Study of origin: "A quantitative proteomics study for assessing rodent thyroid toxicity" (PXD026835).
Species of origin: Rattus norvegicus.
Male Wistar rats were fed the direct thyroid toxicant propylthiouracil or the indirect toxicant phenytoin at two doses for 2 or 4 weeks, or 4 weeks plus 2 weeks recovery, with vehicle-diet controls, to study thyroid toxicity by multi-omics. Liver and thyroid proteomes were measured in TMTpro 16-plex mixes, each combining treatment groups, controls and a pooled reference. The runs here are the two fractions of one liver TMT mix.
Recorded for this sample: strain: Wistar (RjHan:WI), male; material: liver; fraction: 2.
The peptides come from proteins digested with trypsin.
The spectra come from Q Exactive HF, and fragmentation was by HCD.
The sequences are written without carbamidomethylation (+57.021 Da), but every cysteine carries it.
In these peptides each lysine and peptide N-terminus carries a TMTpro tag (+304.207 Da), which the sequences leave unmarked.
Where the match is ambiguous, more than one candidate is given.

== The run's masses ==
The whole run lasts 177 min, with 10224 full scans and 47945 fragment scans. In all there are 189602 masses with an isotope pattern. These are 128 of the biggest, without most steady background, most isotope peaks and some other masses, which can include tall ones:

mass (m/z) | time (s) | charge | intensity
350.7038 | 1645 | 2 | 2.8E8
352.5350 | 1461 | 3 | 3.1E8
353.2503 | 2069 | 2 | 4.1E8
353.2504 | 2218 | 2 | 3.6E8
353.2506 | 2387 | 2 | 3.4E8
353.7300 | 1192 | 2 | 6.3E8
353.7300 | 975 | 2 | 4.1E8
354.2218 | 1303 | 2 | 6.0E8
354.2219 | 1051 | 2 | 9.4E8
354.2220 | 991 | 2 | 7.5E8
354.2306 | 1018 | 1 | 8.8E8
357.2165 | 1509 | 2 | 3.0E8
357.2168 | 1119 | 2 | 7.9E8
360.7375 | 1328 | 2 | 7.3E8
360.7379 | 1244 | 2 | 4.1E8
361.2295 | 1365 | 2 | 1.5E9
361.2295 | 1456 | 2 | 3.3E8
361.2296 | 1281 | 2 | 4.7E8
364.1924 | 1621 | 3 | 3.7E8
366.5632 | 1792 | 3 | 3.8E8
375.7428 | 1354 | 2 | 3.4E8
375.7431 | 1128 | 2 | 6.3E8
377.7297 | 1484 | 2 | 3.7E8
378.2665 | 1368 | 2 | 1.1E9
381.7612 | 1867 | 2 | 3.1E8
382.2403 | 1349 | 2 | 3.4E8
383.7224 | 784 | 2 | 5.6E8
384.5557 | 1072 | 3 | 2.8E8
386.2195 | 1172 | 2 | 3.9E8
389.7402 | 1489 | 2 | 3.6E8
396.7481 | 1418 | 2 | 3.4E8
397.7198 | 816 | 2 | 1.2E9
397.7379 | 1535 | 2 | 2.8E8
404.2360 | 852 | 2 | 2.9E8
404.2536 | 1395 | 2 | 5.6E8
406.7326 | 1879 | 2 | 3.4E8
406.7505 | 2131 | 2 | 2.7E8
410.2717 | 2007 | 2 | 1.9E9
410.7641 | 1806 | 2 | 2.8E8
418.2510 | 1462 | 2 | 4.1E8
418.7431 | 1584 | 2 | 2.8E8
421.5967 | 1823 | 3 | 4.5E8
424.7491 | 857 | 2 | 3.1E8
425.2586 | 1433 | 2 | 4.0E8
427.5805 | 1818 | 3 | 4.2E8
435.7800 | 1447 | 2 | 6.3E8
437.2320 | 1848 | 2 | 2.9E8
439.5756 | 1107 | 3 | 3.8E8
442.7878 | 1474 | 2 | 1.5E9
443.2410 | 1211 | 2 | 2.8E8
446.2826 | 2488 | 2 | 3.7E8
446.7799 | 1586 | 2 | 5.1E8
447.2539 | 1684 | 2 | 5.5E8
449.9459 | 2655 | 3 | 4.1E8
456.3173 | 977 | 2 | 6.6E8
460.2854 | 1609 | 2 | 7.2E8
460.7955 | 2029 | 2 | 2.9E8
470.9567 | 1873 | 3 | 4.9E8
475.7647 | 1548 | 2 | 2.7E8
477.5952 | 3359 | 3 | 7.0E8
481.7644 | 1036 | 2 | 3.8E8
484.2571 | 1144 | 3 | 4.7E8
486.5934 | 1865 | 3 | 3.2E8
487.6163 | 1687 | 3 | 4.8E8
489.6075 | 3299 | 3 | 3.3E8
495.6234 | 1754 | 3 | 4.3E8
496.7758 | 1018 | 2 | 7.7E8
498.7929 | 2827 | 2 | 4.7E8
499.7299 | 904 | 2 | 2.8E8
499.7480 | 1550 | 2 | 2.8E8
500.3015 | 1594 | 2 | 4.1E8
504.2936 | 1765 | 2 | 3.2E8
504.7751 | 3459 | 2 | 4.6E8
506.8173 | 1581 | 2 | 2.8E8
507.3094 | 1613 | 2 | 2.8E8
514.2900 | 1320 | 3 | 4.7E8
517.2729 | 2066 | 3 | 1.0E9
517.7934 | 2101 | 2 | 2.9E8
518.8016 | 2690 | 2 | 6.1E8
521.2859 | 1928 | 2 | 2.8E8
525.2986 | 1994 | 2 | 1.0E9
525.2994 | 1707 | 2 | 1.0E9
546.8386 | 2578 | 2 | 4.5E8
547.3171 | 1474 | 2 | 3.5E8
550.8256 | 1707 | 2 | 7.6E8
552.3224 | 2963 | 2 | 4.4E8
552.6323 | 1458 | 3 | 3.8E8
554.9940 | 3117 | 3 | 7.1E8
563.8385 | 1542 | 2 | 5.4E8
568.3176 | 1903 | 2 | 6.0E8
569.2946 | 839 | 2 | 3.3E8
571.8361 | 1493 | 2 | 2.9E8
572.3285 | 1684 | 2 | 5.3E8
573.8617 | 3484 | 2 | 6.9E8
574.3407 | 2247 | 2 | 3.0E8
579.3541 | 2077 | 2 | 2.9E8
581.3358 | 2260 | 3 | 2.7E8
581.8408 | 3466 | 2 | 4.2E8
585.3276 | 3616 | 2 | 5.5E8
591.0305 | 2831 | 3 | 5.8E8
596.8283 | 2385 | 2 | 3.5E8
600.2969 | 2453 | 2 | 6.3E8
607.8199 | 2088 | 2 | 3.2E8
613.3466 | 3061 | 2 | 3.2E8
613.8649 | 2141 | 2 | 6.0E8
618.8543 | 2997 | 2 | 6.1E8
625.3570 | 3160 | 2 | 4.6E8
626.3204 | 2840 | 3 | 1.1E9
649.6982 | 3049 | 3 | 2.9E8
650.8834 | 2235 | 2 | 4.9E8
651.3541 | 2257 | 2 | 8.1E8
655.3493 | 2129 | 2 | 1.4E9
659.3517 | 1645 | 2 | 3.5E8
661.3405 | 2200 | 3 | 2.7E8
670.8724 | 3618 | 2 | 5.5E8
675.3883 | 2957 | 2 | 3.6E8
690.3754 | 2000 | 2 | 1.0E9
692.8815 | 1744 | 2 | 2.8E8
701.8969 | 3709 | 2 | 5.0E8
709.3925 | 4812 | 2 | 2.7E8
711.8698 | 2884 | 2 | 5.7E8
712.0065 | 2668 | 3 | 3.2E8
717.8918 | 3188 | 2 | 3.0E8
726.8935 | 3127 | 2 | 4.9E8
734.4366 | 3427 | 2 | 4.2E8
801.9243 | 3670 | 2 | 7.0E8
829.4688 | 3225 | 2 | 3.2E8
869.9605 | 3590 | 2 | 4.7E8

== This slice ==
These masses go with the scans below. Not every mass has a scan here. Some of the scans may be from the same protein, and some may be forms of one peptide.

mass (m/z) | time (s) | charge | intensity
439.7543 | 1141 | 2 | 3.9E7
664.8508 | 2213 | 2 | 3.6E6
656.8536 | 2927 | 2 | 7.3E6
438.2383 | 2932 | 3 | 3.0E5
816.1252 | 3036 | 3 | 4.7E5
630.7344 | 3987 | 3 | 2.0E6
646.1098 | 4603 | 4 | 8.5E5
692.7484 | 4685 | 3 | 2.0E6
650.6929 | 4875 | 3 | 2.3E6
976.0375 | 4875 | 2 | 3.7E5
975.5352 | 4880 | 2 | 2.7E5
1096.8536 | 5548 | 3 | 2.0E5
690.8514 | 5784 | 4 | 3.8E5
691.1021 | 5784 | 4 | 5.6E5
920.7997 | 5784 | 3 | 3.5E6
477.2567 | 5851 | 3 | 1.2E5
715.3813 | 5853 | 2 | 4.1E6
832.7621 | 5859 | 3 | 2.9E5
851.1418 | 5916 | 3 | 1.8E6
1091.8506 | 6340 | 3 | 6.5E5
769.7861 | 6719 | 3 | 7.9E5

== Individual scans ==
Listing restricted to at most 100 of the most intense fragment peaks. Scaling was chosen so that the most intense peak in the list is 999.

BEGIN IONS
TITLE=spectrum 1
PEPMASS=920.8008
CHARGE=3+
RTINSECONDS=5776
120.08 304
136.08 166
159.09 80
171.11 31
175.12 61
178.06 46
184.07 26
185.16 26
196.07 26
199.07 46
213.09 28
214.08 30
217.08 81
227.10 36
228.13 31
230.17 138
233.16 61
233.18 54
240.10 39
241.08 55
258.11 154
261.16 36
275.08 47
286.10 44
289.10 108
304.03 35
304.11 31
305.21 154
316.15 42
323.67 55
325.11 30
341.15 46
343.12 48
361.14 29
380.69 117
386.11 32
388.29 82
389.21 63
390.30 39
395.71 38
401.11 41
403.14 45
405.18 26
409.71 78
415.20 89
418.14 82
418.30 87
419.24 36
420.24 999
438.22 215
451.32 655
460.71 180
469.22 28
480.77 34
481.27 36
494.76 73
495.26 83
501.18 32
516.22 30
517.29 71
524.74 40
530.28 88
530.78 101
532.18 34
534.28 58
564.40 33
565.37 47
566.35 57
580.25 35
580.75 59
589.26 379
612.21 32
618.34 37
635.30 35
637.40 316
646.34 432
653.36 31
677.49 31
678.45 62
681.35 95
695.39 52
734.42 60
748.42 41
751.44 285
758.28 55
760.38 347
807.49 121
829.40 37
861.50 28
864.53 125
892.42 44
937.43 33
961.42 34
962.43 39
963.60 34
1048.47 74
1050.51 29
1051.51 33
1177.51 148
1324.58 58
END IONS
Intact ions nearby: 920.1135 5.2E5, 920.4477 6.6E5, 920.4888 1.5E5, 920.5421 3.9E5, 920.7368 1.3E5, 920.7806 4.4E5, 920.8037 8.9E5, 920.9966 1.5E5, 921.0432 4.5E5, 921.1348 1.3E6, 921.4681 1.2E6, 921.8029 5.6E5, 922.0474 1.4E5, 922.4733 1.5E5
Candidates:
- DPENCQEFLGSSEVINWK | 0.99
Marked peaks: immonium F 120.08, immonium W 159.09, int. LG 171.11, int. SE-H2O 199.07, int. SE 217.08, int. PE 227.10, int. IN 228.13, int. FL-CO 233.16, int. QE-H2O 240.10, int. QE 258.11, int. FL 261.16, int. NC 275.08, int. SSE-H2O 286.10, int. CQ 289.10, int. SSE 304.11, whole tag 305.21, int. SEV 316.15, int. PEN 341.15, int. GSSE 361.14, int. NCQ 403.14, int. QEF 405.18, int. CQE 418.14, b1 420.24, y1 451.32, int. PENC 501.18, b2 517.29, int. ENCQ 532.18, a3 618.34, y2 637.40, b3 646.34, y9-H2O++ 653.36, y3-NH3 734.42, y3 751.44, int. PENCQE 758.28, b4 760.38, y4 864.53, y5 963.60, b6 1048.47, b7 1177.51, b8 1324.58

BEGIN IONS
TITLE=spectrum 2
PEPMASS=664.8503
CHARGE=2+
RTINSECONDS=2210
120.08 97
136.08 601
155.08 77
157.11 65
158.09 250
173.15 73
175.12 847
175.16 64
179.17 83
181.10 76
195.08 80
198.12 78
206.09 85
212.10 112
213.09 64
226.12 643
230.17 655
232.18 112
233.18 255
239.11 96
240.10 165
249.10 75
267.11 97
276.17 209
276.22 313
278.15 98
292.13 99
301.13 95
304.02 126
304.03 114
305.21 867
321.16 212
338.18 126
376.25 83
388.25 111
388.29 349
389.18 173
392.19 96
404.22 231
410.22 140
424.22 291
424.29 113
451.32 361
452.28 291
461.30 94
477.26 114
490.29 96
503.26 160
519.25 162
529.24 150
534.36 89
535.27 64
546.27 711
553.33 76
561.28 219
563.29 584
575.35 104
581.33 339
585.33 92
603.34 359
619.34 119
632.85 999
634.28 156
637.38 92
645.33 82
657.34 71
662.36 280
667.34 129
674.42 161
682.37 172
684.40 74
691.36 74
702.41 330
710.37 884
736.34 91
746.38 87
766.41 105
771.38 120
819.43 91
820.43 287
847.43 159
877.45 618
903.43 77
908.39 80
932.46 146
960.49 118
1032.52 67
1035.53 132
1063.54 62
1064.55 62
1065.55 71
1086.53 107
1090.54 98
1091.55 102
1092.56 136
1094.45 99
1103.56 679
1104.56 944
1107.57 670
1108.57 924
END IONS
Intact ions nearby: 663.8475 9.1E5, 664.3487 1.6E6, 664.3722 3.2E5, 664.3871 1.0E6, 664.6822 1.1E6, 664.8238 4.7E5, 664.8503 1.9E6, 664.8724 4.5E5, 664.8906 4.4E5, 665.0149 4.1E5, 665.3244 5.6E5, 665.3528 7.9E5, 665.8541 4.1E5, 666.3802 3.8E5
Candidates:
- M[+15.9949]GGTVPQYR | 0.99
Marked peaks: immonium Y 136.08, y1-H2O 157.11, y1-NH3 158.09, y1 175.12, whole tag 305.21, y2-NH3 321.16, y2 338.18, int. PQY 389.18, y4-NH3 546.27, y4 563.29, b4-CH4SO 603.34, parent-CH4SO++ 632.85, y5-NH3 645.33, y5 662.36, b4 667.34, b5-CH4SO 702.41, y6-NH3 746.38, b5 766.41, y7 820.43, y8 877.45
Further peaks fit a co-eluting peptide: ANEPSPGEGDSNCVTR, 3+, precursor 665.31. Ions: y2 276.17, b2 490.29, b3 619.34, y6 736.34, y8 908.39, b8 1086.53, y10 1094.45

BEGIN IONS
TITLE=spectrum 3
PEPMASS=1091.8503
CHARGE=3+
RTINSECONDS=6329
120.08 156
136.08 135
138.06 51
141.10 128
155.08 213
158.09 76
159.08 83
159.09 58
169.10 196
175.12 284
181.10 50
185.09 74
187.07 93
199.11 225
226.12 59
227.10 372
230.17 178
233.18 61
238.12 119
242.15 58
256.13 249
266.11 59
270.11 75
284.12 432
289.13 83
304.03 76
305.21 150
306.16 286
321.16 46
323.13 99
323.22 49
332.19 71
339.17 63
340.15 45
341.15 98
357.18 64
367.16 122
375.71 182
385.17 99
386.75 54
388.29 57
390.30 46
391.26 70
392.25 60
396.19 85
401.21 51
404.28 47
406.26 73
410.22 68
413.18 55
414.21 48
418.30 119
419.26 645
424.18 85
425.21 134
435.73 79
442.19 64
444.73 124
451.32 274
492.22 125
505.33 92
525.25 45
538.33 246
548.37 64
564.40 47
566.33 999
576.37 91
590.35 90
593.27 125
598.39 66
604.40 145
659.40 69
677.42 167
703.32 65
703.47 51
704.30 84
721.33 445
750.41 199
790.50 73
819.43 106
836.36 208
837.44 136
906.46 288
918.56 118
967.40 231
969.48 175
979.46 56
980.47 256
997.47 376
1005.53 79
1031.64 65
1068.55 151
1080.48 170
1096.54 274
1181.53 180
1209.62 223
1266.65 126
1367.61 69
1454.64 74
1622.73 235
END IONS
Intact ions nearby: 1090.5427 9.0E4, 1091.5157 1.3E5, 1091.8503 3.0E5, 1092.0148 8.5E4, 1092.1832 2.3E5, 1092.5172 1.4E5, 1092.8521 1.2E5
Candidates:
- NFPSSCVLGPEGTPASWTLMDQTGEMR isolated at M+1 | 0.99
Marked peaks: immonium F 120.08, int. PA-CO 141.10, int. GP 155.08, y1-NH3 158.09, int. GT 159.08, immonium W 159.09, int. PA 169.10, y1 175.12, int. TP-H2O 181.10, int. PS 185.09, int. EG 187.07, int. TP 199.11, int. PE 227.10, int. GTP-H2O 238.12, int. GTP 256.13, int. GPE-H2O 266.11, int. GPE 284.12, y2-NH3 289.13, whole tag 305.21, y2 306.16, int. GPEG 341.15, int. TPAS 357.18, int. PEGT 385.17, a1 391.26, int. WTL 401.21, b1 419.26, y4 492.22, a2 538.33, b2 566.33, y5 593.27, y6-H2O 703.32, y6-NH3 704.30, y6 721.33, b4 750.41, b5-H2O 819.43, y7 836.36, b5 837.44, y8 967.40, a6 969.48, b6-H2O 979.46, b6-H2O 13C 980.47, b6 997.47, a7 1068.55, y9 1080.48, b7 1096.54, y10 1181.53, b8 1209.62, b9 1266.65, y11 1367.61, y12 1454.64, y14 1622.73

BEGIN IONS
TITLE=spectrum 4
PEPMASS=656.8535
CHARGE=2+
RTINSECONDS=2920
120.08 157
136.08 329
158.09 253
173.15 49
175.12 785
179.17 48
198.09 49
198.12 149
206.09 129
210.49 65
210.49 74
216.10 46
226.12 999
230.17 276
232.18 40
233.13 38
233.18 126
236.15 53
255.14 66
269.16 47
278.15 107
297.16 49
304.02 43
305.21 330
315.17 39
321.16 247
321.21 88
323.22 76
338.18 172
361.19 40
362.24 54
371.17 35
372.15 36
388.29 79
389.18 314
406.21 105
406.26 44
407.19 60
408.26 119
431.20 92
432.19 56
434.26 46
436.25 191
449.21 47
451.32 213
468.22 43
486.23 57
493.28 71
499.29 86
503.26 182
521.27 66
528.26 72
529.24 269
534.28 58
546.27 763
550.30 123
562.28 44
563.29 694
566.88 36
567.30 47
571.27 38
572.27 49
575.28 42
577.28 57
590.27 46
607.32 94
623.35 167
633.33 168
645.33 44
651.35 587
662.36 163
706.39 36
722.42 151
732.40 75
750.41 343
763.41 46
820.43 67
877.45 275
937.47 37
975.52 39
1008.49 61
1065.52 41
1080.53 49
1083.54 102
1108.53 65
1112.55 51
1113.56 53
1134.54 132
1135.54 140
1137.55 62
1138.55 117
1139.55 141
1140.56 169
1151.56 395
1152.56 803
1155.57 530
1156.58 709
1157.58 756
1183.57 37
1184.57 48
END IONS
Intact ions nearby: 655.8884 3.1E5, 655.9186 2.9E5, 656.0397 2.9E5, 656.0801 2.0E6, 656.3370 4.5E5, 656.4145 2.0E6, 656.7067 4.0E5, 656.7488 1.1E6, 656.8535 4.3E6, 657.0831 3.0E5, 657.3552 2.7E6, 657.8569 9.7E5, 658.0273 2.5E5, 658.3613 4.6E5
Compared with scan 2, the neutral mass is about 15.99 Da lighter. Recurring here: that scan's y1, y2, y4, y5, y7 and y8. Shifted by that mass: scan 2's b4 to 651.35, b5 to 750.41.
Candidates:
- MGGTVPQYR | 0.99
Marked peaks: immonium Y 136.08, y1-NH3 158.09, y1 175.12, int. GGT-H2O 198.09, int. GGT 216.10, whole tag 305.21, int. GGTV 315.17, y2-NH3 321.16, y2 338.18, int. PQY 389.18, a1 408.26, b1 436.25, y3-NH3 449.21, b2 493.28, y4-NH3 546.27, b3 550.30, y4 563.29, a4 623.35, b4-H2O 633.33, y5-NH3 645.33, b4 651.35, y5 662.36, a5 722.42, b5-H2O 732.40, b5 750.41, y6 763.41, y7 820.43, y8 877.45, b7 975.52

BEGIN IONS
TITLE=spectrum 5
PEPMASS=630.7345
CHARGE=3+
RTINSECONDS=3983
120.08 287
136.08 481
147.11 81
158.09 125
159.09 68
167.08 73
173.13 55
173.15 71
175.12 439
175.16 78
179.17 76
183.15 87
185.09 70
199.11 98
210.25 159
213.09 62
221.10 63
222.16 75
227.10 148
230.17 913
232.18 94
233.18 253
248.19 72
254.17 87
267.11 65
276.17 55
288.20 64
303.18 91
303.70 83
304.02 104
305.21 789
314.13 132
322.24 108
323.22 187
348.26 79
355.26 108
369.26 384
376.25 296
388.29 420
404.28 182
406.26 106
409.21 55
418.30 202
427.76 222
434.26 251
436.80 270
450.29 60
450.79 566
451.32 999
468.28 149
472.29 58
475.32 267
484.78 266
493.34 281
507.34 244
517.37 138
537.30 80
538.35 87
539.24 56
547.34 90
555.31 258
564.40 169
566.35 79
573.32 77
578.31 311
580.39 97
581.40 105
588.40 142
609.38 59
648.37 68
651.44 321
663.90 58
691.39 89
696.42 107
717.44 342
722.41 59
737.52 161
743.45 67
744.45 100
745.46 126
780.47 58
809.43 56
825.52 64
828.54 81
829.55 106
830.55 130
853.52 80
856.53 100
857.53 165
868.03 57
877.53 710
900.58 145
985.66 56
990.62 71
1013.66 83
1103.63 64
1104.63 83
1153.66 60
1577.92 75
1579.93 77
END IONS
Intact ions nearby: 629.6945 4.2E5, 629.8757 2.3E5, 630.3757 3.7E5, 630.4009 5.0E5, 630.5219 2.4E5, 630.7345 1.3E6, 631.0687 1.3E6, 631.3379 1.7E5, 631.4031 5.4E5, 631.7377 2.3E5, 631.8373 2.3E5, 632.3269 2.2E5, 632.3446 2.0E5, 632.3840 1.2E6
Candidates:
- KYLPESLK | 0.99
Marked peaks: immonium Y 136.08, whole tag 305.21, int. PES 314.13, b1++ 369.26, b2++ 450.79, y1 451.32, b3++ 507.34, y2 564.40, y3 651.44, b6++ 663.90, b1 737.52, y4 780.47, y5 877.53, b2 900.58, y6 990.62, b3 1013.66

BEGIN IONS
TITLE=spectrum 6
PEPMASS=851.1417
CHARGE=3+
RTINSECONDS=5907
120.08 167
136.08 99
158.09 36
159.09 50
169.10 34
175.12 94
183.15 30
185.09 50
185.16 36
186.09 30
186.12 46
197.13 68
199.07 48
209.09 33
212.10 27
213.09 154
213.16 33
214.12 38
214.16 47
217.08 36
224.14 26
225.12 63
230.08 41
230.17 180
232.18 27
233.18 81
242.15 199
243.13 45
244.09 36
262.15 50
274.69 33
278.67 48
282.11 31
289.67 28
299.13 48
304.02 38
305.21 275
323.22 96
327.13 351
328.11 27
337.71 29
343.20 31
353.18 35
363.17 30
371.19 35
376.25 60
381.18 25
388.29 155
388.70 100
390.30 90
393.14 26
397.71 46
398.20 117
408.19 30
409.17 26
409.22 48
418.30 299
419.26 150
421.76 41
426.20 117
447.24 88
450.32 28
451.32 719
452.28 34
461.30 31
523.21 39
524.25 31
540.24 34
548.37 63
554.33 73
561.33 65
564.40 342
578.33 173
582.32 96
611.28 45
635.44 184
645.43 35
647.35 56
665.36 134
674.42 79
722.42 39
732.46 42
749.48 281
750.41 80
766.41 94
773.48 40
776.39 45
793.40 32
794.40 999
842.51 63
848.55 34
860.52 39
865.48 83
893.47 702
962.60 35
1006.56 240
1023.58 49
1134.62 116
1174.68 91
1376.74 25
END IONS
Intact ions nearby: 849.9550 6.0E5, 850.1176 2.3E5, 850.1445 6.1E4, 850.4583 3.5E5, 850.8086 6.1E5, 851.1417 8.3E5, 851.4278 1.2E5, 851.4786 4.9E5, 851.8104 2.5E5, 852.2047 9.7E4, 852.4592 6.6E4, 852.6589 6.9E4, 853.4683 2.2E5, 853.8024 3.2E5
Candidates:
- ICSEVLQLEPDNVNALK isolated at M+1 | 0.90
Marked peaks: int. NA-CO 158.09, int. PD-CO 185.09, int. VL-CO 185.16, int. NA 186.09, int. NV-CO 186.12, int. SE-H2O 199.07, int. PD 213.09, int. VL 213.16, int. NV 214.12, int. LQ-CO 214.16, int. SE 217.08, int. LE-H2O 225.12, int. DN 230.08, int. LQ 242.15, int. LE 243.13, whole tag 305.21, int. PDN 327.13, int. QLE-H2O 353.18, int. QLE 371.19, a1 390.30, b1 418.30, int. PDNV 426.20, y1 451.32, int. PDNVN 540.24, y2 564.40, b2 578.33, int. PDNVNA 611.28, y3 635.44, b3-H2O 647.35, b3 665.36, y4-NH3 732.46, y4 749.48, a4 766.41, b4-H2O 776.39, b4 794.40, y5 848.55, a5 865.48, b5 893.47, y6 962.60, b6 1006.56, b7 1134.62, y8 1174.68, b9 1376.74

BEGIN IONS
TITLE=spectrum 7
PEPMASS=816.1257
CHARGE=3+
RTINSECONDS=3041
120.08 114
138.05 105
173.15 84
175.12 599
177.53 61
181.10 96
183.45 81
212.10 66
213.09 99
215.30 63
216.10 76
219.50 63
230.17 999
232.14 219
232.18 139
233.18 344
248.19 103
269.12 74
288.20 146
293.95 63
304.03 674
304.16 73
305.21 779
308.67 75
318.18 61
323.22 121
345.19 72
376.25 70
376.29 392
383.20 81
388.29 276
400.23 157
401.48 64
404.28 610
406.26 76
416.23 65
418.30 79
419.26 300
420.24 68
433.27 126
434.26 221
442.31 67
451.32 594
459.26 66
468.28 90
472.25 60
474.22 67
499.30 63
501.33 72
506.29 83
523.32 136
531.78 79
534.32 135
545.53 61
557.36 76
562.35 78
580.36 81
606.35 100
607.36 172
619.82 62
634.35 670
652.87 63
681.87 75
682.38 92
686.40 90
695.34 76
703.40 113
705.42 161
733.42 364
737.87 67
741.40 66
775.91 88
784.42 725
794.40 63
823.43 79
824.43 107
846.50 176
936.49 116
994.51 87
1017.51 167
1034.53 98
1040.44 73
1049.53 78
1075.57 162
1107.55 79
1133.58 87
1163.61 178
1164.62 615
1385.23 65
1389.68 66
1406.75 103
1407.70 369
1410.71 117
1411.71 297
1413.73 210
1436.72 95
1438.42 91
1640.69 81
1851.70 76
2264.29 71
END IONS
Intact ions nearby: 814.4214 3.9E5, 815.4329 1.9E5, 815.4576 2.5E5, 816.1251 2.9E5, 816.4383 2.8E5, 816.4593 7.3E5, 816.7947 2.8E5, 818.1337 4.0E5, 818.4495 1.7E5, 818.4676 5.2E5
Candidates:
- NSQVLNDEETEKK | 0.99
Marked peaks: whole tag 305.21, b1 419.26, y2++ 442.31, y1 451.32, b2 506.29, y4++ 557.36, a3 606.35, b3 634.35, y6++ 686.40, a4 705.42, b4 733.42, b5 846.50, b7 1075.57

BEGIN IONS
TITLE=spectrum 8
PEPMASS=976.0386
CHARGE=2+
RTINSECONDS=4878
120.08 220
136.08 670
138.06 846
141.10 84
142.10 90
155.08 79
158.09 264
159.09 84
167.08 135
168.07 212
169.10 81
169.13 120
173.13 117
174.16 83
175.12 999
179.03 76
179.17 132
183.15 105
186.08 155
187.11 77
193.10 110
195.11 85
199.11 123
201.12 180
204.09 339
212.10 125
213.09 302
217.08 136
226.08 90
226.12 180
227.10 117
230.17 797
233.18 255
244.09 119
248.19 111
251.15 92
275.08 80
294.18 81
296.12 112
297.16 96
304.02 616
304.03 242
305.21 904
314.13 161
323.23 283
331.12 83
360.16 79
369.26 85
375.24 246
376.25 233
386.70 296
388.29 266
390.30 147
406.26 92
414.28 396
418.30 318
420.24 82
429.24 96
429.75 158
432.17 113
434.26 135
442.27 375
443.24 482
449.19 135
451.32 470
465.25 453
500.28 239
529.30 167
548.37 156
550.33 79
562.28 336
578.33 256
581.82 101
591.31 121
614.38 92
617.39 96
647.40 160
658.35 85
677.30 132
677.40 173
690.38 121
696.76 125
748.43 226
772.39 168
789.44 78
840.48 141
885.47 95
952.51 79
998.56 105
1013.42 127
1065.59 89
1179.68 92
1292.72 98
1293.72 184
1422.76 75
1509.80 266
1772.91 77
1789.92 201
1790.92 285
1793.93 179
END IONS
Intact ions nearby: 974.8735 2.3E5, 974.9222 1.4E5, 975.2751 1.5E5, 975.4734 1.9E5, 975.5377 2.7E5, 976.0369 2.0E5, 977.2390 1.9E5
Candidates:
- HSENILYVVSETVR isolated at M+1 | 0.99
Marked peaks: immonium Y 136.08, y1-NH3 158.09, y1 175.12, whole tag 305.21, int. SEN 331.12, y3 375.24, a1 414.28, b1 442.27, b2 529.30, y5 591.31, b3 658.35, y6 690.38, b4 772.39, y7 789.44, b5 885.47, y8 952.51, b6 998.56, y9 1065.59, y11 1292.72, y11 13C 1293.72

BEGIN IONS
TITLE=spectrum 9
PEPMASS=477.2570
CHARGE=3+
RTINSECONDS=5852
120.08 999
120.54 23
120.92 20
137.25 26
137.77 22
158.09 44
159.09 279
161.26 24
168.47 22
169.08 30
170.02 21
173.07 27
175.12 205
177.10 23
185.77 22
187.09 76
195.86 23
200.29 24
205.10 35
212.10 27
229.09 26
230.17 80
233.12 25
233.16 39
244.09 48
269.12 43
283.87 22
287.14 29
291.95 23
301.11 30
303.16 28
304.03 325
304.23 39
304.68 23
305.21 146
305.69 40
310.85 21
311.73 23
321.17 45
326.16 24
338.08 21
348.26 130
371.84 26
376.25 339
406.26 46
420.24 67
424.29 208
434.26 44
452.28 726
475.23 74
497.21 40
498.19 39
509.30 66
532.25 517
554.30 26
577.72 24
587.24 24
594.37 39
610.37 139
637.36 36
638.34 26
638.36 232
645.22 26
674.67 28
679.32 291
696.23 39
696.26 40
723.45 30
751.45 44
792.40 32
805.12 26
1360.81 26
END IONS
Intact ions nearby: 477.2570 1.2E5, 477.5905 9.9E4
Candidates:
- FWLFGGNER | 0.99
Marked peaks: immonium F 120.08, y1-NH3 158.09, immonium W 159.09, y1 175.12, int. FG-CO 177.10, int. FG 205.10, int. GGN 229.09, int. NE 244.09, y2-NH3 287.14, int. GNE 301.11, whole tag 305.21, a1 424.29, b1 452.28, y4 475.23, y5 532.25, a2 610.37, b2 638.36, y6 679.32, a3 723.45, b3 751.45, y7 792.40

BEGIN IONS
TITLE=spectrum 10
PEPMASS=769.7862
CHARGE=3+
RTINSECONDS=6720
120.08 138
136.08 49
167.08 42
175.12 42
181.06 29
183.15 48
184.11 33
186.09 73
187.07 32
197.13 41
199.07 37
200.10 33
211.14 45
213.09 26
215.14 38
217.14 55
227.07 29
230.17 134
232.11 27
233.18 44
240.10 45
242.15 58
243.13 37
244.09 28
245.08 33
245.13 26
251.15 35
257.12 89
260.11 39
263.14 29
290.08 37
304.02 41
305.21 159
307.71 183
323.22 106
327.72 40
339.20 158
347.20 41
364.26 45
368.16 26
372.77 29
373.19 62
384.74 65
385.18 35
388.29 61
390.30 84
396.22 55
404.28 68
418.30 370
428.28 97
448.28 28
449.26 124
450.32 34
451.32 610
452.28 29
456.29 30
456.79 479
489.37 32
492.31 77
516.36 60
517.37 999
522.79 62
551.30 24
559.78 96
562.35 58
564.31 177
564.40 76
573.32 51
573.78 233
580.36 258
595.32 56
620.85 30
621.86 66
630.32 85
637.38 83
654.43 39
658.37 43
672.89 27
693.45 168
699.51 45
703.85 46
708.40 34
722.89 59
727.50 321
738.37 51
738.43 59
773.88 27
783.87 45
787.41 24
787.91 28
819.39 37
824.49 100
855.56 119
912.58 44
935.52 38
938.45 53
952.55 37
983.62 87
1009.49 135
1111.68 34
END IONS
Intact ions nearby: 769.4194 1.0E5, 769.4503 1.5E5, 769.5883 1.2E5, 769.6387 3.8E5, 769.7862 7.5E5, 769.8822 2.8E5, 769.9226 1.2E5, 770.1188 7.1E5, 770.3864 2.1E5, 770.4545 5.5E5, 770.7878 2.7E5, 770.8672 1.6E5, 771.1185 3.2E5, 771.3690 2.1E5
Candidates:
- IVPLQGAQMLQMLEK | 0.99
Marked peaks: int. QGA 257.12, whole tag 305.21, int. PLQ 339.20, int. QML 373.19, int. QGAQ 385.18, a1 390.30, int. PLQG 396.22, b1 418.30, y1 451.32, a2 489.37, b2 517.37, y2-H2O 562.35, y2 580.36, int. PLQGAQ 595.32, y3 693.45, a4 699.51, b4 727.50, y4 824.49, b5 855.56, b6 912.58, y5-NH3 935.52, y5 952.55, b7 983.62, b8 1111.68

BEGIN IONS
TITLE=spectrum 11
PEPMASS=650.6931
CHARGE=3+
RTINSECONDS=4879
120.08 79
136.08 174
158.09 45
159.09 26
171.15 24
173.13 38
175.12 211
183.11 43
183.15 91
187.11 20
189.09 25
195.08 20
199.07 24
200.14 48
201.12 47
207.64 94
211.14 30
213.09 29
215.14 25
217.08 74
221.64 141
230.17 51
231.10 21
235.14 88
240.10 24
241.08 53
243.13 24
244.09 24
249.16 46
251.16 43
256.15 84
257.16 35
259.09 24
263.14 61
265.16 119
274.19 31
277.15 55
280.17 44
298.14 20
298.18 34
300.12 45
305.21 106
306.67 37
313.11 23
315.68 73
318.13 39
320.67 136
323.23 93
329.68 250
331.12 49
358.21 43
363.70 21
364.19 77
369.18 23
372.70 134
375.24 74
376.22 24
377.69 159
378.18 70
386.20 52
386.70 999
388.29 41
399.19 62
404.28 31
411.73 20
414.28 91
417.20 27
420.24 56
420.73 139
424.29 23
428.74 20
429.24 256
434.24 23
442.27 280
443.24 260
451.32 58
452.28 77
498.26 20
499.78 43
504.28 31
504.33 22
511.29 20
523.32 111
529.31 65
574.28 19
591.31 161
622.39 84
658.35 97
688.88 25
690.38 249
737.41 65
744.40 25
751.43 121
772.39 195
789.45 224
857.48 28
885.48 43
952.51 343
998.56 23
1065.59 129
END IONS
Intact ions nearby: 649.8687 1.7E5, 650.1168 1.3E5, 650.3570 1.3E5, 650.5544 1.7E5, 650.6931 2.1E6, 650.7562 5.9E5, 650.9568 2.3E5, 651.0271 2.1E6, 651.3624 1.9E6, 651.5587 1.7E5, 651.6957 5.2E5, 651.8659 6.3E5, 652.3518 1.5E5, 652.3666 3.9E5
Candidates:
- HSENILYVVSETVR | 0.99
Marked peaks: immonium Y 136.08, y1-NH3 158.09, int. TV-CO 173.13, y1 175.12, int. TV-H2O 183.11, int. VS 187.11, int. SE-CO 189.09, int. SE-H2O 199.07, int. TV 201.12, int. ET-H2O 213.09, int. SE 217.08, b1++ 221.64, int. ET 231.10, int. YV-CO 235.14, int. EN 244.09, int. LY-CO 249.16, b2-H2O++ 256.15, y2-NH3 257.16, int. YV 263.14, b2++ 265.16, y2 274.19, int. LY 277.15, int. SET-H2O 300.12, whole tag 305.21, int. SEN-H2O 313.11, int. SET 318.13, b3-H2O++ 320.67, b3++ 329.68, int. SEN 331.12, y3-NH3 358.21, y3 375.24, int. LYV 376.22, b4-H2O++ 377.69, b4-NH3++ 378.18, b4++ 386.70, a1 414.28, int. VSET 417.20, b5-H2O++ 434.24, b1 442.27, b5++ 443.24, b6++ 499.78, y4 504.28, b2-H2O 511.29, b2 529.31, y5-NH3 574.28, y5 591.31, b3 658.35, y6 690.38, a4 744.40, b4 772.39, y7 789.45, a5 857.48, b5 885.48, y8 952.51, b6 998.56, y9 1065.59

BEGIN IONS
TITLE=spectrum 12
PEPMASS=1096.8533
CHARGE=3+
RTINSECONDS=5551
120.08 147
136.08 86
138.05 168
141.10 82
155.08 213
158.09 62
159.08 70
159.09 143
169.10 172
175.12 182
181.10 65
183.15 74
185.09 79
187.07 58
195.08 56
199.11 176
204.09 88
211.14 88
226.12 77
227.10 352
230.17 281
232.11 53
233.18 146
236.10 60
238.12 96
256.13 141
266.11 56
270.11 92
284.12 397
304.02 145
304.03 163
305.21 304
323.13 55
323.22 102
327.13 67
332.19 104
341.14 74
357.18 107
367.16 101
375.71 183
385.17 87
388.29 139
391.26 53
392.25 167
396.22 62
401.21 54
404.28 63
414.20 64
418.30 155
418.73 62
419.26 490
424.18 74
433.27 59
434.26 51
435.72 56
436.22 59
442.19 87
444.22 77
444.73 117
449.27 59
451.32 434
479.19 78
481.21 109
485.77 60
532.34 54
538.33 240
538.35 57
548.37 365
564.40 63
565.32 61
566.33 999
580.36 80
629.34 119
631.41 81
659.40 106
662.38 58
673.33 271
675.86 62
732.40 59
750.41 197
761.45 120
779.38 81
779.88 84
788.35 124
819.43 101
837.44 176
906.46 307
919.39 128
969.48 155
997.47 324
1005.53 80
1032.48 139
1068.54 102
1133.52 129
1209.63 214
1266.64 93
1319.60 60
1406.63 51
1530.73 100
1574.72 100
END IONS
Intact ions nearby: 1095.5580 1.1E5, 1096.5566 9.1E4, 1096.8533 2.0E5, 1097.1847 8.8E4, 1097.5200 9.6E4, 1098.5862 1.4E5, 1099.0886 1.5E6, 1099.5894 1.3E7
Candidates:
- NFPSSCVLGPEGTPASWTLM[+15.9949]DQTGEMR | 0.60
- NFPSSCVLGPEGTPASWTLMDQTGEM[+15.9949]R | 0.20
Same sequence; the site is what is uncertain.
Marked peaks, assuming the first: immonium F 120.08, y1-NH3 158.09, immonium W 159.09, y1 175.12, int. GTP-H2O 238.12, int. GTP 256.13, int. GPE-H2O 266.11, int. GPE 284.12, whole tag 305.21, int. GPEG 341.14, int. TPAS 357.18, int. PEGT 385.17, a1 391.26, b1 419.26, a2 538.33, b2 566.33, b4-H2O 732.40, b4 750.41, b5-H2O 819.43, b5 837.44, y8-CH4SO 919.39, a6 969.48, b6 997.47, y9-CH4SO 1032.48, y10-CH4SO 1133.52, b8 1209.63, b9 1266.64, y11-CH4SO 1319.60, y12-CH4SO 1406.63, y14-CH4SO 1574.72

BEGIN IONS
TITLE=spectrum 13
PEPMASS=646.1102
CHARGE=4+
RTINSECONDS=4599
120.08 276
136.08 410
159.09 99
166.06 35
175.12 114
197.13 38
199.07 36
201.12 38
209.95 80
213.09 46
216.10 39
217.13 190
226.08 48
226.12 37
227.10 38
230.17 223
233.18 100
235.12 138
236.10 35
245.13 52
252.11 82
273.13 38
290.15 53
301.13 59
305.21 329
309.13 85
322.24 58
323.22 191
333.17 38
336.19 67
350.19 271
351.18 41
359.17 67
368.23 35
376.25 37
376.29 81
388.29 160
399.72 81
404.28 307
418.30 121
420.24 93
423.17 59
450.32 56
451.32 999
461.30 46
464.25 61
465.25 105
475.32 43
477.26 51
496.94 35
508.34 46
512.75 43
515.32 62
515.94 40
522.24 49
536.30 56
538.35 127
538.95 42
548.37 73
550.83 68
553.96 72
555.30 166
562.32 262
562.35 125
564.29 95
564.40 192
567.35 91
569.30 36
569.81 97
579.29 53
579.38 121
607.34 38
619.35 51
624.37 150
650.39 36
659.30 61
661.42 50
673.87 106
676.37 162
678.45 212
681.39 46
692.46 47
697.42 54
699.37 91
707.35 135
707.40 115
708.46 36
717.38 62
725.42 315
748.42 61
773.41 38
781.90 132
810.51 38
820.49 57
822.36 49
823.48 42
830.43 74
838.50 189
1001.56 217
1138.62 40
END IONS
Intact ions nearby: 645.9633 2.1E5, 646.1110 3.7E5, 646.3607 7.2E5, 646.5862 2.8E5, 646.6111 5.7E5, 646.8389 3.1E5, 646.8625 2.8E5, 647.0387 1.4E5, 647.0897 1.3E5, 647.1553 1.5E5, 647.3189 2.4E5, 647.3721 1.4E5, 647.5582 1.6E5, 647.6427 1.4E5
Candidates:
- VYGTIYHVNHGNPFNLK | 0.99
Marked peaks: immonium F 120.08, immonium Y 136.08, int. PF-CO 217.13, int. PF 245.13, int. NH 252.11, int. YH-CO 273.13, int. YH 301.13, whole tag 305.21, int. NHG 309.13, int. HVN 351.18, int. NPF 359.17, a1 376.29, b1 404.28, int. NHGN 423.17, y1 451.32, b10+++ 496.94, b11+++ 515.94, b12+++ 553.96, y2 564.40, b2 567.35, b7++ 569.81, y8-NH3++ 607.34, b8++ 619.35, b3 624.37, y3-NH3 661.42, b9++ 676.37, y3 678.45, a4 697.42, b4-H2O 707.40, b4 725.42, b11++ 773.41, a5 810.51, b5-H2O 820.49, b12++ 830.43, b5 838.50, b6 1001.56, b7 1138.62

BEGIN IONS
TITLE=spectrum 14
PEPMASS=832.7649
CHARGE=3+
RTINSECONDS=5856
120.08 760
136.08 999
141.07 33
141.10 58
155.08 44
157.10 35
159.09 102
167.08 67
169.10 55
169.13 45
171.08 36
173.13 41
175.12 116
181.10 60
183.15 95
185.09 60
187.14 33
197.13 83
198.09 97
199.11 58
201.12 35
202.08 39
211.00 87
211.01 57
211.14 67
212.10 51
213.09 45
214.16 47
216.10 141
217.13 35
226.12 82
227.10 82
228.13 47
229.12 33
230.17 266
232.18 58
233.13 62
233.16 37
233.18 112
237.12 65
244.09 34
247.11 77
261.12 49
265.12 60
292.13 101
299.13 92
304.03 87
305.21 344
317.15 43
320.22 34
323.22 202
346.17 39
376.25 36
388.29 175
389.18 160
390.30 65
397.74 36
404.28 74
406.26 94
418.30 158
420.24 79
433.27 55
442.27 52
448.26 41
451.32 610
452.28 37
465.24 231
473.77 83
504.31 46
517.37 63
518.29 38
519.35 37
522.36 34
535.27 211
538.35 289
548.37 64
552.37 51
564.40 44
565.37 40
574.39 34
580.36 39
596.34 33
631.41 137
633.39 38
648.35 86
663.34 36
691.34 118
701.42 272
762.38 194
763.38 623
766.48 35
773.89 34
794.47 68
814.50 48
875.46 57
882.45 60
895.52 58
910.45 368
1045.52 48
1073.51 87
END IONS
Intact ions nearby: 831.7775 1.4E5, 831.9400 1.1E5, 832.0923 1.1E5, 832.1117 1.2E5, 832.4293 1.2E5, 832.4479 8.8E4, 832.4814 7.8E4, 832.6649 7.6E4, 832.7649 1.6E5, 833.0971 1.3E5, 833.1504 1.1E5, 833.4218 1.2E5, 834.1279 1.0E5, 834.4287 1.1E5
Candidates:
- DDLDFYTNTYQIYSK isolated at M+2 | 0.98
Marked peaks: immonium F 120.08, immonium Y 136.08, int. TN-H2O 198.09, int. DL-CO 201.12, int. TN 216.10, int. DL 229.12, int. YT-CO 237.12, int. YT-H2O 247.11, int. YT 265.12, int. YQ 292.13, int. TNT-H2O 299.13, whole tag 305.21, int. TNT 317.15, b1 420.24, y1 451.32, b2 535.27, y2 538.35, b3 648.35, y3 701.42, b4 763.38, y4 814.50, a5 882.45, b5 910.45, a6 1045.52, b6 1073.51

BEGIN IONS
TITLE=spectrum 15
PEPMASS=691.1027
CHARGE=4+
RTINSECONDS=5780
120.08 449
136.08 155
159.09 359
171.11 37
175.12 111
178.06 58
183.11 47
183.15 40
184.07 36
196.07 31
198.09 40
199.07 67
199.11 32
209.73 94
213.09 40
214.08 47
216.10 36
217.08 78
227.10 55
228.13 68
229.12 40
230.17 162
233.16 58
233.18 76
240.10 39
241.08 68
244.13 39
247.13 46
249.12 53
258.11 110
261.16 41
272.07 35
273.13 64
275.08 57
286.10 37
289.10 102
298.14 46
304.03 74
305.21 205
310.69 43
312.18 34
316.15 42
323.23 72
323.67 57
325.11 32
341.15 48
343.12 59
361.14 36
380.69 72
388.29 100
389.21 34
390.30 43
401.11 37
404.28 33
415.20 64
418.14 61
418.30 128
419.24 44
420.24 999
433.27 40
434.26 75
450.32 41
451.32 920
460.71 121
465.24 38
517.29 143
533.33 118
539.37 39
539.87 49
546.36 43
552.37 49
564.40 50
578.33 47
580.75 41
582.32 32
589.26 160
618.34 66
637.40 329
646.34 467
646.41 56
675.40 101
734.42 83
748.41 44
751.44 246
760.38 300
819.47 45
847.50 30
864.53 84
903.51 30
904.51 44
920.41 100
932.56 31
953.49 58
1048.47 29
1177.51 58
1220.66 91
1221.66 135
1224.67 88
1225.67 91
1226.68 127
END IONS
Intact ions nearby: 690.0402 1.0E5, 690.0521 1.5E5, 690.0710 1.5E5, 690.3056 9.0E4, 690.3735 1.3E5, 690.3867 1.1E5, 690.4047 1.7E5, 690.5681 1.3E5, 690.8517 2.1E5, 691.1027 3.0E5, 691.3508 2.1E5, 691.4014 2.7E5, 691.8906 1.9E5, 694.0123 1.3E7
Candidates:
- DPENCQEFLGSSEVINWK isolated at M+1 | 0.99
Marked peaks: immonium F 120.08, immonium W 159.09, int. LG 171.11, int. SE-H2O 199.07, int. PE-CO 199.11, int. SE 217.08, int. PE 227.10, int. IN 228.13, int. EV 229.12, int. FL-CO 233.16, int. QE-H2O 240.10, int. QE 258.11, int. FL 261.16, int. NC 275.08, int. CQ 289.10, int. SEV-H2O 298.14, whole tag 305.21, y2-NH3++ 310.69, int. SEV 316.15, int. PEN 341.15, int. GSSE 361.14, int. CQE 418.14, b1 420.24, y1 451.32, b2 517.29, a3 618.34, y2 637.40, b3 646.34, y3-NH3 734.42, y3 751.44, b4 760.38, y4-NH3 847.50, y4 864.53, b5 920.41, b6 1048.47, b7 1177.51

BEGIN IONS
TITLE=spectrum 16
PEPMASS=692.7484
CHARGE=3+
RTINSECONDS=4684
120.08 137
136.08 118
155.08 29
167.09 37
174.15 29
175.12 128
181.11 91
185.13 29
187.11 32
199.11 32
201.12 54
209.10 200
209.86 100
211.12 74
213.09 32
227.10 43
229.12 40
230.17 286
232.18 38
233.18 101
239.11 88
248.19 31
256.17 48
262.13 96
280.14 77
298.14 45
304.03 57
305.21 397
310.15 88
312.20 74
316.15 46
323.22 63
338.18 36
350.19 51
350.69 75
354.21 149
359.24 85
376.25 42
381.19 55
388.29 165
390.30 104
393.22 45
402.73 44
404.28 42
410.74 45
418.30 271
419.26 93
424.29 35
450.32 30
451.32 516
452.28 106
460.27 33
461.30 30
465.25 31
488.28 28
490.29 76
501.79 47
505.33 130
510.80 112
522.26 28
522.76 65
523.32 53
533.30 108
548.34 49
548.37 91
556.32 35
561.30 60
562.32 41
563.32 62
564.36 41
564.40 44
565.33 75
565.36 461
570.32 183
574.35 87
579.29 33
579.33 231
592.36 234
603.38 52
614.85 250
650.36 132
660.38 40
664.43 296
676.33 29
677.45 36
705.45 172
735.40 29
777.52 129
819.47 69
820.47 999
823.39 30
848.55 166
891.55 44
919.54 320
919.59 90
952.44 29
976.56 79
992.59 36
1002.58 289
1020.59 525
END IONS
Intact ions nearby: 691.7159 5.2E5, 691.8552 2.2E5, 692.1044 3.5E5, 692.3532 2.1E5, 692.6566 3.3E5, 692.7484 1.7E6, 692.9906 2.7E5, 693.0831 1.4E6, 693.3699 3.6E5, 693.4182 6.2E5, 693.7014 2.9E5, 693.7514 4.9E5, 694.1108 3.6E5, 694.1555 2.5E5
Candidates:
- LSSLDVTHAALVNK | 0.99
Marked peaks: int. HA-CO 181.11, int. AL 185.13, int. SL 201.12, int. HA 209.10, int. TH-CO 211.12, int. LD 229.12, int. TH 239.11, int. AAL 256.17, int. HAA 280.14, int. SLD-H2O 298.14, whole tag 305.21, int. THA 310.15, int. SLD 316.15, int. VTH 338.18, int. THAA 381.19, a1 390.30, int. HAAL 393.22, b1 418.30, y1 451.32, b2 505.33, y2-NH3 548.34, a3 564.36, y2 565.36, b8-H2O++ 570.32, b3-H2O 574.35, b8++ 579.33, b3 592.36, b9++ 614.85, b10++ 650.36, y3 664.43, a4 677.45, b4 705.45, y4 777.52, b5 820.47, y5 848.55, a6 891.55, b6 919.54, y6 919.59, a7 992.59, b7-H2O 1002.58, b7 1020.59

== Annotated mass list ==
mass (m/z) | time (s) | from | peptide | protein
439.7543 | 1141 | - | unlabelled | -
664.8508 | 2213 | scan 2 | M[+15.9949]GGTVPQYR | Glyat
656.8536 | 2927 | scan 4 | MGGTVPQYR | Glyat
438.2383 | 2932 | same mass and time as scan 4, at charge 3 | MGGTVPQYR | Glyat
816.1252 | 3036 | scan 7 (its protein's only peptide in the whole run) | NSQVLNDEETEKK | Tmem176b (rests on one peptide)
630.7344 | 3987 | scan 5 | KYLPESLK | Glyat
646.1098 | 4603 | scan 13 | VYGTIYHVNHGNPFNLK | Glyat
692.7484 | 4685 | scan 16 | LSSLDVTHAALVNK | Glyat
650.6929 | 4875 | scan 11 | HSENILYVVSETVR | Glyat
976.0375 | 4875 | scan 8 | HSENILYVVSETVR isolated at M+1 | Glyat
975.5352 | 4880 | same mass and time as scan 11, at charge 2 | HSENILYVVSETVR | Glyat
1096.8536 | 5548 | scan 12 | NFPSSCVLGPEGTPASWTLM[+15.9949]DQTGEMR (site uncertain) | Glyat
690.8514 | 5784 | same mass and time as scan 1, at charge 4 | DPENCQEFLGSSEVINWK | Glyat
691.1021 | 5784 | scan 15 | DPENCQEFLGSSEVINWK isolated at M+1 | Glyat
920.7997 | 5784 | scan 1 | DPENCQEFLGSSEVINWK | Glyat
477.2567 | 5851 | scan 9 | FWLFGGNER | Glyat
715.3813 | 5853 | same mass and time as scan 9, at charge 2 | FWLFGGNER | Glyat
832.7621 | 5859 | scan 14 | DDLDFYTNTYQIYSK isolated at M+2 | Glyat
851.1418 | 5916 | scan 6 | ICSEVLQLEPDNVNALK isolated at M+1 | Dnajc3
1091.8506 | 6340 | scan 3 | NFPSSCVLGPEGTPASWTLMDQTGEMR isolated at M+1 | Glyat
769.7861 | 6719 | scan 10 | IVPLQGAQMLQMLEK | Glyat

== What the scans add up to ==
- Scans 1, 2, 3, 4, 5, 8, 9, 10, 11, 12, 13, 14, 15 and 16: 10 peptides of Glycine N-acyltransferase (Glyat, Q5PQT3). These scans cover residues 2-16, 20-44, 67-99, 128-141, 170-192 and 203-238 of its 296 residues.